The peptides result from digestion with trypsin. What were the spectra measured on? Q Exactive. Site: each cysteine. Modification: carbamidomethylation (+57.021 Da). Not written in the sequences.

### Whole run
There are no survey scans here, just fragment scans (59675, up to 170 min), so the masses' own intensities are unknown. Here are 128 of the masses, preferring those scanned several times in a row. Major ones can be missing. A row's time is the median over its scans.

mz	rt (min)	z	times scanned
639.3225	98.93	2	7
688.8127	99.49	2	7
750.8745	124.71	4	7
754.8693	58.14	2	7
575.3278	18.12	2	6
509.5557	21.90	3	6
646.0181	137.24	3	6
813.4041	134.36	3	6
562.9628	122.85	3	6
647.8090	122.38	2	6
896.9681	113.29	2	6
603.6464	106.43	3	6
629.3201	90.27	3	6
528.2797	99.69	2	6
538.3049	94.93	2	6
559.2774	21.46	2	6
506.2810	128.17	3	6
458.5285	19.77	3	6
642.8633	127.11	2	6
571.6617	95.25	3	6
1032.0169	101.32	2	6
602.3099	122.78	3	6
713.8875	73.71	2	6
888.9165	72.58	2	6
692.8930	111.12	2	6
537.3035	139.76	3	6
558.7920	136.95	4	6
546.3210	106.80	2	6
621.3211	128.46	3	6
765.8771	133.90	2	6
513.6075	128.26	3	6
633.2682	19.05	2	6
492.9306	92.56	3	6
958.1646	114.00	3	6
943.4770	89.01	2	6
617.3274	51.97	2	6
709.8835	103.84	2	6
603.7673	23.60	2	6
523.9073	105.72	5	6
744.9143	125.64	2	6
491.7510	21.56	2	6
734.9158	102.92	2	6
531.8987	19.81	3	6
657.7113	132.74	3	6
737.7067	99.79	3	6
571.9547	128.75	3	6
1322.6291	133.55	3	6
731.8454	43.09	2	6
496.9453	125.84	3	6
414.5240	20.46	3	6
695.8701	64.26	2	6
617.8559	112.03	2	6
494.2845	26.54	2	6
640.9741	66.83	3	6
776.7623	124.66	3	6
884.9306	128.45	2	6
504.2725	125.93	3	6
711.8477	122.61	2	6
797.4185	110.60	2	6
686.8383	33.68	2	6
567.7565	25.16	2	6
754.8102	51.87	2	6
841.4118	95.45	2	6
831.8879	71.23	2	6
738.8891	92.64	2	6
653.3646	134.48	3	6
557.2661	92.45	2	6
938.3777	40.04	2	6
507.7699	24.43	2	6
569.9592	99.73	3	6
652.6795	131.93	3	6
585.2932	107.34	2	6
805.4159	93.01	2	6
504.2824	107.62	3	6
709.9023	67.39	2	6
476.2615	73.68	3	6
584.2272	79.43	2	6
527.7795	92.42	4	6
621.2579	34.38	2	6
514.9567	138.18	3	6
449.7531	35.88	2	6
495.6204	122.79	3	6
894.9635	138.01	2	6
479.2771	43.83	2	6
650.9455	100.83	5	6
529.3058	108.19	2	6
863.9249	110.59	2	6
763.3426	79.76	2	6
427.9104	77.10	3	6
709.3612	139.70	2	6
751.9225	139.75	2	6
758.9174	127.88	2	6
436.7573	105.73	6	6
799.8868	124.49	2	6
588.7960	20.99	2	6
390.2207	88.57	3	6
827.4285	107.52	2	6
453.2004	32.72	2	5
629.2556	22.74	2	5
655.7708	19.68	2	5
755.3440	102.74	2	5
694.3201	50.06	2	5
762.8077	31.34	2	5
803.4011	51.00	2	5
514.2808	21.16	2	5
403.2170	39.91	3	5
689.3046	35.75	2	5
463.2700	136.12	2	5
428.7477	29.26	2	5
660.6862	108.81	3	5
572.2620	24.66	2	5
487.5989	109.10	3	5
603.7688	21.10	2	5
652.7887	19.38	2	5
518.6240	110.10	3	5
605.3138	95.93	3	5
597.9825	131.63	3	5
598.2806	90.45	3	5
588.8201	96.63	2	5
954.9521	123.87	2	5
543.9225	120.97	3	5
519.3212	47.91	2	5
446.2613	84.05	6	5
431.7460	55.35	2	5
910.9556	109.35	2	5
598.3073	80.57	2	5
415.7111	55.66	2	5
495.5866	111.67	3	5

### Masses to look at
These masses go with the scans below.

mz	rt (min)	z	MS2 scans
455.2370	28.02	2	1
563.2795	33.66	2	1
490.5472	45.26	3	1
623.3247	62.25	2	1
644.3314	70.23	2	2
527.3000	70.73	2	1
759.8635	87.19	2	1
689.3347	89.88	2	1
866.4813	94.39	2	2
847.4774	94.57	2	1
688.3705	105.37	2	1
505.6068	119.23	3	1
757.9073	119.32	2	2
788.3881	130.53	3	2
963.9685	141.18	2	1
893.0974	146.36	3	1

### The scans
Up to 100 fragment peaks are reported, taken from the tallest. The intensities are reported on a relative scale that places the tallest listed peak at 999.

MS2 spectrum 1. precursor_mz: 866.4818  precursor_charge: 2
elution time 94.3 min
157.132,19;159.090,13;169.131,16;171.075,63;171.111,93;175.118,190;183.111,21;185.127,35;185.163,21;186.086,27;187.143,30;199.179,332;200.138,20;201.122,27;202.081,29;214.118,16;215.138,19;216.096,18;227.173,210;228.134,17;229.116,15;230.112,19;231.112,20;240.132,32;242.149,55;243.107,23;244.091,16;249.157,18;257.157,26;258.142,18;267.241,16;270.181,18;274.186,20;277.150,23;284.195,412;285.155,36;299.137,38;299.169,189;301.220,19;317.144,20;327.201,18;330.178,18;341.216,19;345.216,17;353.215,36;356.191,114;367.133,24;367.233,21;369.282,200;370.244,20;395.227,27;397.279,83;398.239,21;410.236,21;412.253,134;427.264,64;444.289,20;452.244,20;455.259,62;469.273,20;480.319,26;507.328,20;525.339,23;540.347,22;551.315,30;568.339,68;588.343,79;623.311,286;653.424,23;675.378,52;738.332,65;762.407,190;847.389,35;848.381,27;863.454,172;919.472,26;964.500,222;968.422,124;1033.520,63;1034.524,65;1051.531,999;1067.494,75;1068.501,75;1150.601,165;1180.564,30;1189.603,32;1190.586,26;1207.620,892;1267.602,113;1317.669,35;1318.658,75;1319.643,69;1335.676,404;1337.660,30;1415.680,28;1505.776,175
What each peak is:
175.118,y1 +R
274.186,y2 +V
444.289,y4 +GL
588.343,y6 +GS
675.378,y7 +S
762.407,y8 +S
863.454,y9 +T
964.500,y10 +T
1051.531,y11 +S
1150.601,y12 +V
1207.620,y13 +G
1335.676,y14 +Q
1505.776,y16 +GL
227.173,b2 +LI
284.195,b3 +G
397.279,b4 +L
525.339,b5 +Q
257.157,y2-NH3
370.244,y3-NH3
427.264,y4-NH3
1033.520,y11-H2O
1189.603,y13-H2O
1190.586,y13-NH3
1317.669,y14-H2O
1318.658,y14-NH3
507.328,b5-H2O
199.179,a2
369.282,a4
171.111,int IG
186.086,int QG
202.081,int GSG
240.132,int SGL-H2O
242.149,int LQ
258.142,int SGL
270.181,int GLV
285.155,int QGV
299.169,int GLQ
356.191,int GLQG
398.239,int LQGV
412.253,int IGLQ
1034.524,y11-H2O M+1
Sequences that fit:
#1 LIGLQGVSTTSSGSGLVR [0.99]

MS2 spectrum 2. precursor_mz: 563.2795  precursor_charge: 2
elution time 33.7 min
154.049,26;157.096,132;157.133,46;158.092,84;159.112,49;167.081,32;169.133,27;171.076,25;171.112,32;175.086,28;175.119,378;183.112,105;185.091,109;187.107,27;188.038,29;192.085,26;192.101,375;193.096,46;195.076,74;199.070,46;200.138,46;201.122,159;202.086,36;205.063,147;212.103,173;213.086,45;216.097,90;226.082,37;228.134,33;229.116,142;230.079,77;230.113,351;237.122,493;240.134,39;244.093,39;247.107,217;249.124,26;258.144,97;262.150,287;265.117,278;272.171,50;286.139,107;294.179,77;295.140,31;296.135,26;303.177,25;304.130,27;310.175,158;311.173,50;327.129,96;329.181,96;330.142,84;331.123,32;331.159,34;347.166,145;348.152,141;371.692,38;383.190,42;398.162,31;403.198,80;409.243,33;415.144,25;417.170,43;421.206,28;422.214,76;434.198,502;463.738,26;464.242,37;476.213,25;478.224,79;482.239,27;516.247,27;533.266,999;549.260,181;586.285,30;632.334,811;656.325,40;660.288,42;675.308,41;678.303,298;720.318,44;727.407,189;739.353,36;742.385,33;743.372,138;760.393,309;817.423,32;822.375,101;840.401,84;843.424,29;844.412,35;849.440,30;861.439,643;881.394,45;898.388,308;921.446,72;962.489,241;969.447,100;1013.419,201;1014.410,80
What each peak is:
175.119,y1 +R
347.166,y3 +GD
434.198,y4 +S
533.266,y5 +V
632.334,y6 +V
760.393,y7 +Q
861.439,y8 +T
962.489,y9 +T
265.117,b2 +YT
158.092,y1-NH3
330.142,y3-NH3
417.170,y4-NH3
742.385,y7-H2O
743.372,y7-NH3
371.692,y7-H2O++
843.424,y8-H2O
844.412,y8-NH3
422.214,y8-H2O++
247.107,b2-H2O
348.152,b3-H2O
476.213,b4-H2O
237.122,a2
159.112,int VS-CO
187.107,int VS
200.138,int QV-CO
212.103,int TQ-H2O
228.134,int QV
230.113,int TQ
311.173,int TQV-H2O
329.181,int TQV
331.159,int TTQ
Sequences that fit:
#1 YTTQVVSGDR [0.99]

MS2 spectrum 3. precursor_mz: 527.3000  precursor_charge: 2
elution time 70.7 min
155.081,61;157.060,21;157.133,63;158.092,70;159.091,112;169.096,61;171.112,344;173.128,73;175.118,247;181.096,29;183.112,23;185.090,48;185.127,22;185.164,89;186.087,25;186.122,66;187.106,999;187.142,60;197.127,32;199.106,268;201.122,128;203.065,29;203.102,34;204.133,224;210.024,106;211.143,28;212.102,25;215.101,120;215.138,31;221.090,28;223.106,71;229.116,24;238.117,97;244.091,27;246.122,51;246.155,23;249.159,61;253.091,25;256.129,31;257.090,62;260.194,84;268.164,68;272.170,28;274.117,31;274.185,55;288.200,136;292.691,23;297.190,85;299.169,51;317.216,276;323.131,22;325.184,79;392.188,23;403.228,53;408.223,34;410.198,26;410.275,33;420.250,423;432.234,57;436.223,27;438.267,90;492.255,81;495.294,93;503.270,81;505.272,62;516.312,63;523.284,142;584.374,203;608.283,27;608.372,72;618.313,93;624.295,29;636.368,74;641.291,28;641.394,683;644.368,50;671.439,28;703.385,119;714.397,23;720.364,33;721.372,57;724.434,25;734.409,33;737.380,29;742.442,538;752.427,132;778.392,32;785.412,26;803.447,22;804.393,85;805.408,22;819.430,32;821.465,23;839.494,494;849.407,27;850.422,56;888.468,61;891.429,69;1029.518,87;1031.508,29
What each peak is:
204.133,y2 +GK
317.216,y3 +L
584.374,y6 +PGI
292.691,y6++
641.394,y7 +G
742.442,y8 +T
839.494,y9 +P
420.250,y9++
215.101,b2 +DV
624.295,b7
737.380,b8 +I
186.122,y2-H2O
724.434,y8-H2O
187.106,a2
155.081,int GP
171.112,int GI
181.096,int PT-H2O
197.127,int VP
199.106,int PT
212.102,int GPG
238.117,int PTG-H2O
256.129,int PTG
268.164,int PGI
325.184,int GPGI
410.198,int PTGPG
438.267,int PGILG
523.284,int PTGPGI
Sequences that fit:
#1 DVPTGPGILGK [0.99]

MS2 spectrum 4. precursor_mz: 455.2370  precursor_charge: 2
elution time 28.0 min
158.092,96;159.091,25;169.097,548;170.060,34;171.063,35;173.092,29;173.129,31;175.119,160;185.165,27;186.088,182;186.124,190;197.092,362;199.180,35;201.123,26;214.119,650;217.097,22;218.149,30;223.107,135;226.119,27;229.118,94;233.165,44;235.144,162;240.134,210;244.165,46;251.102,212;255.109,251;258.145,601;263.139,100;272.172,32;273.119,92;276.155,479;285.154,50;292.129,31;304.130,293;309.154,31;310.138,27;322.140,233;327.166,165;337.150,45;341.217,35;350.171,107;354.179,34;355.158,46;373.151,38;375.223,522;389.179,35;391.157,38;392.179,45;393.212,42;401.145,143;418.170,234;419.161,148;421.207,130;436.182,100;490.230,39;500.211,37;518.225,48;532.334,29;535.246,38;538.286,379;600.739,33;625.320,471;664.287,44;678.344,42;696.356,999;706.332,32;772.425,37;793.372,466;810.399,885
What each peak is:
276.155,y2 +EK
375.223,y3 +V
538.286,y4 +Y
625.320,y5 +S
696.356,y6 +A
810.399,y7 +N
214.119,b2 +VN
285.154,b3 +A
535.246,b5 +SY
258.145,y2-H2O
678.344,y6-H2O
793.372,y7-NH3
197.092,b2-NH3
354.179,b4-H2O
355.158,b4-NH3
518.225,b5-NH3
186.124,a2
158.092,int NA-CO
186.088,int NA
201.123,int VE-CO
223.107,int SY-CO
229.118,int VE
235.144,int YV-CO
251.102,int SY
255.109,int NAS-H2O
263.139,int YV
273.119,int NAS
304.130,int ASY-H2O
322.140,int ASY
350.171,int SYV
392.179,int YVE
421.207,int ASYV
436.182,int NASY
Sequences that fit:
#1 VNASYVEK [0.99]

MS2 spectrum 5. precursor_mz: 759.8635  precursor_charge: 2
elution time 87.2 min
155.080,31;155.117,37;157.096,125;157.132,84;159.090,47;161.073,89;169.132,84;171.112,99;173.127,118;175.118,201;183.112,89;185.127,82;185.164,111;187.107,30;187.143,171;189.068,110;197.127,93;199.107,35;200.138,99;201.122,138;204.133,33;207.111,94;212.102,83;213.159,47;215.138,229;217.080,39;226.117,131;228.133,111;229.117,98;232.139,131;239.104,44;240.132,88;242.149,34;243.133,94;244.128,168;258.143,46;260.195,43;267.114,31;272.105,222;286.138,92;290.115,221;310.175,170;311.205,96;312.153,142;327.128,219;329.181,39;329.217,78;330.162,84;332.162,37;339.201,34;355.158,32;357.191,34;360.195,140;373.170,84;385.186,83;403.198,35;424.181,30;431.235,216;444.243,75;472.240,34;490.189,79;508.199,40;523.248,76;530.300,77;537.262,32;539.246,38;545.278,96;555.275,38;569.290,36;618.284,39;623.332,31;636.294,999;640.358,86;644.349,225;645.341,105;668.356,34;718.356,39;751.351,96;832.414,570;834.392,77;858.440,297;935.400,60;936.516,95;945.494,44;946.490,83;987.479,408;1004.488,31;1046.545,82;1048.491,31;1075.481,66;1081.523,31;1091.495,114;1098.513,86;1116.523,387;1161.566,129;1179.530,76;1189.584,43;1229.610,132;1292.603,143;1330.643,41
What each peak is:
175.118,y1 +R
232.139,y2 +G
360.195,y3 +Q
431.235,y4 +A
530.300,y5 +V
644.349,y6 +N
858.440,y8 +VD
987.479,y9 +E
1116.523,y10 +E
1229.610,y11 +L
1330.643,y12 +T
189.068,b2 +GM
290.115,b3 +T
403.198,b4 +L
1098.513,y10-H2O
272.105,b3-H2O
385.186,b4-H2O
161.073,a2
751.351,p-NH3++
Sequences that fit:
#1 GMTLEEVDNVAQGR [0.99]
Likely co-fragmented peptide: VGSIDTLPVPNDYK, 2+, precursor 759.40. Ions: b2 157.096, b3 244.128, y2 310.175, b5 472.240, y4 539.246, y5 636.294, y7 832.414, y8 945.494, y9 1046.545, y10 1161.566

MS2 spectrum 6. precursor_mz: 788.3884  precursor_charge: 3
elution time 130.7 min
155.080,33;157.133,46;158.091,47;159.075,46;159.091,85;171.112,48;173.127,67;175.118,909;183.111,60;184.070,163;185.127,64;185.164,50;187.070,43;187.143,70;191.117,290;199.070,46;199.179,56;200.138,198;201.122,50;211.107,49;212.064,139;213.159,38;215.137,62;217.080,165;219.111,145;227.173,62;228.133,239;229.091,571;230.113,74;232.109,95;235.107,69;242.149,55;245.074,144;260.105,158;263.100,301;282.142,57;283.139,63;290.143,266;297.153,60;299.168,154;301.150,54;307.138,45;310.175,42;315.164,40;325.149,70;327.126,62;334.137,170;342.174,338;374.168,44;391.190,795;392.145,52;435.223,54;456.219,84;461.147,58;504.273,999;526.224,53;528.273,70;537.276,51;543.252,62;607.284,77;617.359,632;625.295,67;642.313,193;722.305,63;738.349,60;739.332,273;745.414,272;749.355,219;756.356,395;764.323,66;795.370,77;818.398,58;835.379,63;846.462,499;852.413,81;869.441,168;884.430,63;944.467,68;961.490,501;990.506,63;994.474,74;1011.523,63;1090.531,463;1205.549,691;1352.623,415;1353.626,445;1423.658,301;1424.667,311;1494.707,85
What each peak is: no assignments
Sequences that fit: no peptide assigned

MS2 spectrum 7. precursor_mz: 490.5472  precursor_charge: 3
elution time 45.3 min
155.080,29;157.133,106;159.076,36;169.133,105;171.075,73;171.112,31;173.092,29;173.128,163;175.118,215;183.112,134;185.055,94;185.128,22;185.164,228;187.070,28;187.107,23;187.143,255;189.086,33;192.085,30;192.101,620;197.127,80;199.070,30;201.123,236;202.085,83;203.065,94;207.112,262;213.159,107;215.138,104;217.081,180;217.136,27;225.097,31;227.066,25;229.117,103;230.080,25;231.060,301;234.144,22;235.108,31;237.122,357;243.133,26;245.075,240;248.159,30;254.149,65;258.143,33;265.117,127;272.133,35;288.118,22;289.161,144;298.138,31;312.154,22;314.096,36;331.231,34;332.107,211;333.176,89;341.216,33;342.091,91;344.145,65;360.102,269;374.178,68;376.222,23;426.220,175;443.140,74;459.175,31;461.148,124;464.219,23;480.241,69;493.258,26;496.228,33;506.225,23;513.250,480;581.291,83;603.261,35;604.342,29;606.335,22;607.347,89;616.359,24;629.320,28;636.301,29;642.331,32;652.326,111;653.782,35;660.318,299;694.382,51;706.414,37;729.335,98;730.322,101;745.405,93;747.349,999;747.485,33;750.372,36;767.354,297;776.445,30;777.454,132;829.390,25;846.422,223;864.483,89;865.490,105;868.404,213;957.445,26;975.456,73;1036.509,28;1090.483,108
What each peak is:
175.118,y1 +R
289.161,y2 +N
426.220,y3 +H
513.250,y4 +S
660.318,y5 +F
747.349,y6 +S
374.178,y6++
846.422,y7 +V
975.456,y8 +E
1090.483,y9 +D
603.261,y10++ +D
653.782,y11++ +T
265.117,b2 +YT
272.133,y2-NH3
496.228,y4-NH3
729.335,y6-H2O
730.322,y6-NH3
829.390,y7-NH3
957.445,y8-H2O
237.122,a2
314.096,int TDD-H2O
332.107,int TDD
342.091,int DDE-H2O
344.145,int DEV
360.102,int DDE
461.148,int TDDE
Sequences that fit:
#1 YTDDEVSFSHNR [0.99]

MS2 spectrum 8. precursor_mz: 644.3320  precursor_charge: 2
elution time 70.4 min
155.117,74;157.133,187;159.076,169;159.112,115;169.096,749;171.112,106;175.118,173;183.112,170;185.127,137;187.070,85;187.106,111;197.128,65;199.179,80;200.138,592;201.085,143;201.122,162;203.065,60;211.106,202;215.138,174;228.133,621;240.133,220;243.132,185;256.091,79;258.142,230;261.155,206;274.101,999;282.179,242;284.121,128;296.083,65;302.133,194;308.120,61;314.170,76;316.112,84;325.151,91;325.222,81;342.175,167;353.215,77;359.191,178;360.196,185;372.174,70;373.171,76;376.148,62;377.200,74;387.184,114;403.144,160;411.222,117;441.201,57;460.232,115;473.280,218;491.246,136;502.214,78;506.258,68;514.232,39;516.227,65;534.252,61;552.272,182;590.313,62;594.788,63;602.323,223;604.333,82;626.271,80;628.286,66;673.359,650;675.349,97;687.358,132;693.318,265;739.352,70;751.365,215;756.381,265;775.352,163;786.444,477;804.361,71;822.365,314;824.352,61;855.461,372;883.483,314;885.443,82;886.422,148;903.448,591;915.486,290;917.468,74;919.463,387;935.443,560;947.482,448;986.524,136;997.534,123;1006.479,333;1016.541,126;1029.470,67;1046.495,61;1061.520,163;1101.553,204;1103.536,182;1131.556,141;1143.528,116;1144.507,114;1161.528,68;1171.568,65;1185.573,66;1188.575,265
What each peak is:
175.118,y1 +R
360.196,y3 +GQ
473.280,y4 +L
602.323,y5 +E
673.359,y6 +A
786.444,y7 +I
915.486,y8 +E
986.524,y9 +A
1101.553,y10 +D
1188.575,y11 +S
594.788,y11++
187.106,b2 +VS
302.133,b3 +D
373.171,b4 +A
502.214,b5 +E
1171.568,y11-NH3
169.096,b2-H2O
284.121,b3-H2O
159.112,a2
256.091,int SDA-H2O
274.101,int SDA
314.170,int AEI
316.112,int DAE
403.144,int SDAE
Sequences that fit:
#1 VSDAEIAELGQR [0.99]

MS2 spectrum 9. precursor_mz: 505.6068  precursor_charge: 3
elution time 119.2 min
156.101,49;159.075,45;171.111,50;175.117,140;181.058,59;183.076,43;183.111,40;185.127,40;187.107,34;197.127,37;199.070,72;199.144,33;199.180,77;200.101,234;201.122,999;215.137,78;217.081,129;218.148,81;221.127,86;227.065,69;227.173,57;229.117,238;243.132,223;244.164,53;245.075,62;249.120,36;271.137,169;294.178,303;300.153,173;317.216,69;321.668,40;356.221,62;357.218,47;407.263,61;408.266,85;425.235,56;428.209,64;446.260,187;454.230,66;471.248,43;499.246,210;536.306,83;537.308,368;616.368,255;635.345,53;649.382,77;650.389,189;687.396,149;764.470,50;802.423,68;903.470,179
What each peak is:
218.148,y2 +AK
317.216,y3 +V
446.260,y4 +E
616.368,y6 +GI
687.396,y7 +A
802.423,y8 +D
903.470,y9 +T
229.117,b2 +DI
300.153,b3 +A
428.209,b4 +Q
499.246,b5 +A
201.122,a2
171.111,int GI
185.127,int IA
197.127,int IT-H2O
199.070,int TD-H2O
200.101,int AQ
215.137,int IT
217.081,int TD
243.132,int IE
271.137,int AQA
Sequences that fit:
#1 DIAQAITDAGIEVAK [0.99]

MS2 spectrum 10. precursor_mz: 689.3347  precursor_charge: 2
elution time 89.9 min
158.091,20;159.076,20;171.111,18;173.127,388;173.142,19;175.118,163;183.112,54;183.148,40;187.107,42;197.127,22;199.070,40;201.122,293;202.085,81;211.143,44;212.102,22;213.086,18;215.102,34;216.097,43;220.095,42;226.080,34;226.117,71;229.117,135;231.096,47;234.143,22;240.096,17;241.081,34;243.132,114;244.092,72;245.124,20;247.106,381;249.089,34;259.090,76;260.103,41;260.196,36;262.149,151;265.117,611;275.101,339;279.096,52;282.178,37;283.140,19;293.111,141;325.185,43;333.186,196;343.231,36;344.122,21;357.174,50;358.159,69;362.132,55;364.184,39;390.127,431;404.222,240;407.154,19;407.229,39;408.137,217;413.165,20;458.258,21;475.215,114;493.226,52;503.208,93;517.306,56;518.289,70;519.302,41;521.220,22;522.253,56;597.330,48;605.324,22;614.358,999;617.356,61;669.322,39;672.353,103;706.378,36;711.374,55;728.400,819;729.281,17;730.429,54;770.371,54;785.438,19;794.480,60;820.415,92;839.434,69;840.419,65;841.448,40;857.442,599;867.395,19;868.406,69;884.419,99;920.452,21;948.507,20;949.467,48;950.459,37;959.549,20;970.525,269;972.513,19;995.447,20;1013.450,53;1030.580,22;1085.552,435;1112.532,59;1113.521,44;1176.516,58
What each peak is:
175.118,y1 +R
262.149,y2 +S
333.186,y3 +A
404.222,y4 +A
517.306,y5 +L
614.358,y6 +P
728.400,y7 +N
857.442,y8 +E
970.525,y9 +L
1085.552,y10 +D
293.111,b2 +EY
408.137,b3 +D
521.220,b4 +L
158.091,y1-NH3
245.124,y2-NH3
597.330,y6-NH3
711.374,y7-NH3
839.434,y8-H2O
840.419,y8-NH3
275.101,b2-H2O
390.127,b3-H2O
503.208,b4-H2O
265.117,a2
493.226,a4
159.076,int AS
183.148,int PL-CO
201.122,int DL-CO
211.143,int PL
212.102,int NP
216.097,int EN-CO
226.080,int EN-H2O
229.117,int DL
243.132,int LE
244.092,int EN
279.096,int YD
282.178,int PLA
325.185,int NPL
357.174,int LEN
358.159,int DLE
Sequences that fit:
#1 EYDLENPLAASR [0.99]

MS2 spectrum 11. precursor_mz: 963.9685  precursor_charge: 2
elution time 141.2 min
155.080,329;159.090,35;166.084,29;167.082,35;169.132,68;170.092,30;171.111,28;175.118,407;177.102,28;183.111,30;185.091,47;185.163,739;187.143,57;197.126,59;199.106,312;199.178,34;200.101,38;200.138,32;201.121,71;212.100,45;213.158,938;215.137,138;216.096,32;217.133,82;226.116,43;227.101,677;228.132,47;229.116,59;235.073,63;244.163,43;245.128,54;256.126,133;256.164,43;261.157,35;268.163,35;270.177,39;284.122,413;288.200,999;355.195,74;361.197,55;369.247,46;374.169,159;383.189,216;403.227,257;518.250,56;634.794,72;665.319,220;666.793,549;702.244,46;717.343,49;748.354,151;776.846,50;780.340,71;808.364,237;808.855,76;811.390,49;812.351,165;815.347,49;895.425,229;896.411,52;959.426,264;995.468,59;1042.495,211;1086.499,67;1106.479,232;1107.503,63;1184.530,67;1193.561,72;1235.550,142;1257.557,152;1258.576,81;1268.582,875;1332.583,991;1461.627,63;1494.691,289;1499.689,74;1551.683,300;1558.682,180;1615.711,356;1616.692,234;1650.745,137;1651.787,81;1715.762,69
What each peak is:
175.118,y1 +R
288.200,y2 +I
403.227,y3 +D
518.250,y4 +D
665.319,y5 +F
812.351,y6 +M[+15.9949]
959.426,y7 +F
1106.479,y8 +F
1235.550,y9 +E
1332.583,y10 +P
666.793,y10++
1461.627,y11 +E
1558.682,y12 +P
1615.711,y13 +G
808.364,y13++
213.158,b2 +VL
369.247,b4 +VG
748.354,y6-CH4SO
895.425,y7-CH4SO
1042.495,y8-CH4SO
1268.582,y10-CH4SO
634.794,y10-CH4SO++
185.163,a2
155.080,int GP
199.106,int PE-CO
201.121,int DI-CO
227.101,int PE
229.116,int DI
270.177,int LVG
284.122,int GPE
374.169,int PEF
383.189,int VGPE
Sequences that fit:
#1 VLVGPEPEFFM[+15.9949]FDDIR [0.99]

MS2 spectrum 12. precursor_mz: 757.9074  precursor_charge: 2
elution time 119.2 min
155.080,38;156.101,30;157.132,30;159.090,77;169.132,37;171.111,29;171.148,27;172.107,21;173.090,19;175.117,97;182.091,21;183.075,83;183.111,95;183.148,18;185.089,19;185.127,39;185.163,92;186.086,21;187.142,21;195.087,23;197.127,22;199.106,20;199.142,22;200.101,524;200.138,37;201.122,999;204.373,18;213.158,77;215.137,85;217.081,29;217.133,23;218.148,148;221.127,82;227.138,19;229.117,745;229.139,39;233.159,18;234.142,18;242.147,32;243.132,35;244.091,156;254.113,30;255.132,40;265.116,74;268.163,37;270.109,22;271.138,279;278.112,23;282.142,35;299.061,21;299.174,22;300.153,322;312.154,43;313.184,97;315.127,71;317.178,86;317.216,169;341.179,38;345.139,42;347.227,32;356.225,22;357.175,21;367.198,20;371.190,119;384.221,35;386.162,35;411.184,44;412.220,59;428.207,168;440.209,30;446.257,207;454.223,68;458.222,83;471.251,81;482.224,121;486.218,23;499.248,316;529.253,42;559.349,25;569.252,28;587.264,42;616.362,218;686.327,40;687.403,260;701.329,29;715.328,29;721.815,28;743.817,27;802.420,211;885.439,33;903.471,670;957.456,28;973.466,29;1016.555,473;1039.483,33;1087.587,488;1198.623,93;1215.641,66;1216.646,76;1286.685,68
Same neutral mass as scan 9, at another charge and at about the same time. Shared peaks include scan 9's b5, y2, y3, y4, y6, y7, y8 and y9.
What each peak is:
218.148,y2 +AK
317.216,y3 +V
446.257,y4 +E
616.362,y6 +GI
687.403,y7 +A
802.420,y8 +D
903.471,y9 +T
1016.555,y10 +I
1087.587,y11 +A
1215.641,y12 +Q
1286.685,y13 +A
229.117,b2 +DI
300.153,b3 +A
428.207,b4 +Q
499.248,b5 +A
200.138,y2-H2O
1198.623,y12-NH3
282.142,b3-H2O
411.184,b4-NH3
482.224,b5-NH3
201.122,a2
471.251,a5
157.132,int IA-CO
171.111,int GI
172.107,int AQ-CO
185.127,int IA
187.142,int IT-CO
197.127,int IT-H2O
200.101,int AQ
215.137,int IT
217.081,int TD
242.147,int AGI
243.132,int IE
244.091,int DAG
271.138,int AQA
313.184,int IAQ
345.139,int TDAG
357.175,int DAGI
371.190,int AGIE
384.221,int IAQA
1216.646,y12 M+1
Sequences that fit:
#1 DIAQAITDAGIEVAK [0.99]

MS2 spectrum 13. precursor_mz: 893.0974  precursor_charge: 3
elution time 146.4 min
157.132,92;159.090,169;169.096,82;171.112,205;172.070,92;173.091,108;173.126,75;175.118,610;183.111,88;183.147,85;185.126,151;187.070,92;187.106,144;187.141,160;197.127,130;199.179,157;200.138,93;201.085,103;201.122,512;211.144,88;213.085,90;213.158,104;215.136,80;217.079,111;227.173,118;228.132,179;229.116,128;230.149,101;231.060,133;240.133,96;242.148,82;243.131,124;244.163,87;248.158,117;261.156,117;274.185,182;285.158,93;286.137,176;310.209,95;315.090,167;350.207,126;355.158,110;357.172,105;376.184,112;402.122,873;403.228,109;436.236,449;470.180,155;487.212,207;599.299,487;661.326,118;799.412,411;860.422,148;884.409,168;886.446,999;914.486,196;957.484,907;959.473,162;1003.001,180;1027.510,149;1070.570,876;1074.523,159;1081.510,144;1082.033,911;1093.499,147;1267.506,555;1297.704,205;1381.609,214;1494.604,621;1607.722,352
What each peak is:
248.158,y2 +TK
436.236,y4 +ST
599.299,y5 +Y
799.412,y7 +SL
886.446,y8 +S
957.484,y9 +A
1070.570,y10 +I
1297.704,y13 +GGI
959.473,y18++
1003.001,y19++ +S
1082.033,y21++ +SA
231.060,b2 +DD
402.122,b4 +NG
1267.506,b12
1494.604,b15 +LGG
1607.722,b16 +I
230.149,y2-H2O
157.132,int IA-CO
171.112,int GI
172.070,int NG
173.126,int IS-CO
183.111,int IS-H2O
185.126,int IA
199.179,int II-CO
201.122,int IS
227.173,int II
228.132,int LGG
229.116,int DL
242.148,int LQ
286.137,int DLG
357.172,int LQD
Sequences that fit:
#1 DDNGISASELQDLGGIIASSLYSTTK with a sodium ion in place of a proton (+21.982 Da); the site is not settled [0.90]

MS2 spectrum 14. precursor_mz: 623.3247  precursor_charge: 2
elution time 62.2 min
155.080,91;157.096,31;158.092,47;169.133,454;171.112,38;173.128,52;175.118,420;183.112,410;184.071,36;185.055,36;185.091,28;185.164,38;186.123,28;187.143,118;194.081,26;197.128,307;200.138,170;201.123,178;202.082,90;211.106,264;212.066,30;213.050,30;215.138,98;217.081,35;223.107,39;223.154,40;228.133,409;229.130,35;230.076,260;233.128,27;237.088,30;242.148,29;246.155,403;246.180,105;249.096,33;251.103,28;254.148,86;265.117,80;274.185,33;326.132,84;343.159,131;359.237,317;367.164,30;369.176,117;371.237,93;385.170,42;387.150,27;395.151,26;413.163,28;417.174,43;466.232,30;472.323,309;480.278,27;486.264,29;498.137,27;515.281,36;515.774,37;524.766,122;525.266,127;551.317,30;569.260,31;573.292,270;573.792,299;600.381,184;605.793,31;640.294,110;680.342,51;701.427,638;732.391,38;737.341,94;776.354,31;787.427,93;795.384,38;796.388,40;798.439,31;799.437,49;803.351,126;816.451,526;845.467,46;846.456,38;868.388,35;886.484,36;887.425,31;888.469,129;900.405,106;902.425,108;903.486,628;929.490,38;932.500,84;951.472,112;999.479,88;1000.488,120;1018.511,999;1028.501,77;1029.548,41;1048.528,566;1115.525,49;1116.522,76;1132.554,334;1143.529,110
What each peak is:
175.118,y1 +R
246.155,y2 +A
359.237,y3 +L
472.323,y4 +L
600.381,y5 +Q
701.427,y6 +T
816.451,y7 +D
903.486,y8 +S
1018.511,y9 +D
1132.554,y10 +N
228.133,b2 +LN
343.159,b3 +D
1000.488,b9
158.092,y1-NH3
229.130,y2-NH3
798.439,y7-H2O
1115.525,y10-NH3
211.106,b2-NH3
326.132,b3-NH3
413.163,b4-NH3
200.138,a2
202.082,int ND-CO
217.081,int DT
230.076,int ND
242.148,int QL
Sequences that fit:
#1 LNDSDTQLLAR [0.99]
Likely co-fragmented peptide: VPPGVDEAAYVK, 2+, precursor 622.83. Ions: b2 197.128, y2 246.180, y4 480.278, y5 551.317, y7 795.384, y9 951.472, b10 999.479, y10 1048.528

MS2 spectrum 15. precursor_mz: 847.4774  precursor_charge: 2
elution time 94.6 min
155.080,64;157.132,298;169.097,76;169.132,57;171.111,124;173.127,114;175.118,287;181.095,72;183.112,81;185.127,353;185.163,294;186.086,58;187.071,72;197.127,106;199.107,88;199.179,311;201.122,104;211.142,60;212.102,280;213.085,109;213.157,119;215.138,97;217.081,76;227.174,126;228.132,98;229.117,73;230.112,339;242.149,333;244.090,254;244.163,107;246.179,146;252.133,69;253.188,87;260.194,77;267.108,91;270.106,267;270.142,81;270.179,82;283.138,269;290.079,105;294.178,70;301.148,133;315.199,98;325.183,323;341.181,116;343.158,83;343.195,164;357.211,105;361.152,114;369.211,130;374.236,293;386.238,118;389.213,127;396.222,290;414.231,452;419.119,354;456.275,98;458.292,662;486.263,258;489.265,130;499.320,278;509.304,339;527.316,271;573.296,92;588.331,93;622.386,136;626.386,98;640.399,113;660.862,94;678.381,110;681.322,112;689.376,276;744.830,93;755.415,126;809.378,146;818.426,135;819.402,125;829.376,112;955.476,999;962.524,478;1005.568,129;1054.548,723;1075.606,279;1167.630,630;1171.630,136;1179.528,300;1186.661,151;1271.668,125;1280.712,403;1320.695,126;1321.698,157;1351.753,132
What each peak is:
246.179,y2 +VK
374.236,y3 +Q
489.265,y4 +D
588.331,y5 +V
689.376,y6 +T
818.426,y7 +E
955.476,y8 +H
1054.548,y9 +V
1167.630,y10 +L
1280.712,y11 +L
1351.753,y12 +A
755.415,y14++ +GT
185.127,b2 +LA
242.149,b3 +G
343.195,b4 +T
414.231,b5 +A
527.316,b6 +L
640.399,b7 +L
1005.568,b10 +VHE
1320.695,b13 +TVD
660.862,b13++
357.211,y3-NH3
325.183,b4-H2O
396.222,b5-H2O
509.304,b6-H2O
622.386,b7-H2O
157.132,a2
315.199,a4
386.238,a5
499.320,a6
173.127,int TV-CO
183.112,int TV-H2O
185.163,int LV-CO
199.179,int LL-CO
201.122,int TV
212.102,int AGT-H2O
213.157,int LV
227.174,int LL
228.132,int QV
230.112,int AGT
244.090,int DQ
267.108,int HE
301.148,int AGTA
343.158,int VDQ
1321.698,b13 M+1
Sequences that fit:
#1 LAGTALLVHETVDQVK [0.99]

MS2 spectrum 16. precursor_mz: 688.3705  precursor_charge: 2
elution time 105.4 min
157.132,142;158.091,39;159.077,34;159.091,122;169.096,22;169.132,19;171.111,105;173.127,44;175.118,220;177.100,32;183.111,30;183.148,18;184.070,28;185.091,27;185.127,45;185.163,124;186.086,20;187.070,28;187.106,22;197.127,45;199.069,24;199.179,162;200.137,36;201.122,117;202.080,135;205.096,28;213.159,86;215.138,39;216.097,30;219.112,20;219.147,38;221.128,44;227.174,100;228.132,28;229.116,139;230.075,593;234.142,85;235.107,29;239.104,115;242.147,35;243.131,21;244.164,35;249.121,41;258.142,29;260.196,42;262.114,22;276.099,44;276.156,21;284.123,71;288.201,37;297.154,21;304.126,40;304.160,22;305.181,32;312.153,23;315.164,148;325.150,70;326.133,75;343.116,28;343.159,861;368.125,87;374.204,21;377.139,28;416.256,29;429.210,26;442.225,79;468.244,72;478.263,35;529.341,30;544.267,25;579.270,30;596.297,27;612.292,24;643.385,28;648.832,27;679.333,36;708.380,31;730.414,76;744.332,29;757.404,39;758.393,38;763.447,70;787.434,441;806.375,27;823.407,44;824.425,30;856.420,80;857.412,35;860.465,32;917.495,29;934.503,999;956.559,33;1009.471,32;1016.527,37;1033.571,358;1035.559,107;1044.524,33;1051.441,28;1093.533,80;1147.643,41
What each peak is:
175.118,y1 +R
288.201,y2 +L
416.256,y3 +Q
529.341,y4 +L
643.385,y5 +N
730.414,y6 +S
787.434,y7 +G
934.503,y8 +F
1033.571,y9 +V
230.075,b2 +ND
343.159,b3 +L
442.225,b4 +V
158.091,y1-NH3
325.150,b3-H2O
326.133,b3-NH3
202.080,a2
315.164,a3
177.100,int FG-CO
185.163,int LV-CO
200.137,int NL-CO
201.122,int DL-CO
205.096,int FG
213.159,int LV
228.132,int NL
229.116,int DL
242.147,int LQ
Sequences that fit:
#1 NDLVFGSNLQLR [0.99]

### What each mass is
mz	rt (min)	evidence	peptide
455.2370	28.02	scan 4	VNASYVEK
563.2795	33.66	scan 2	YTTQVVSGDR
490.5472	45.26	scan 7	YTDDEVSFSHNR
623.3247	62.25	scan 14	LNDSDTQLLAR
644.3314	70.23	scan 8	VSDAEIAELGQR
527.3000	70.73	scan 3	DVPTGPGILGK
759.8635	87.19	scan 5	GMTLEEVDNVAQGR
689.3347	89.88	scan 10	EYDLENPLAASR
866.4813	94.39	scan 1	LIGLQGVSTTSSGSGLVR
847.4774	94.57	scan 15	LAGTALLVHETVDQVK
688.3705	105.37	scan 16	NDLVFGSNLQLR
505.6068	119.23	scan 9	DIAQAITDAGIEVAK
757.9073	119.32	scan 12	DIAQAITDAGIEVAK
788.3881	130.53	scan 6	not assigned
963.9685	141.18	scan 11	VLVGPEPEFFM[+15.9949]FDDIR
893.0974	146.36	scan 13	DDNGISASELQDLGGIIASSLYSTTK plus a sodium ion in place of a proton (+21.982 Da), site not determined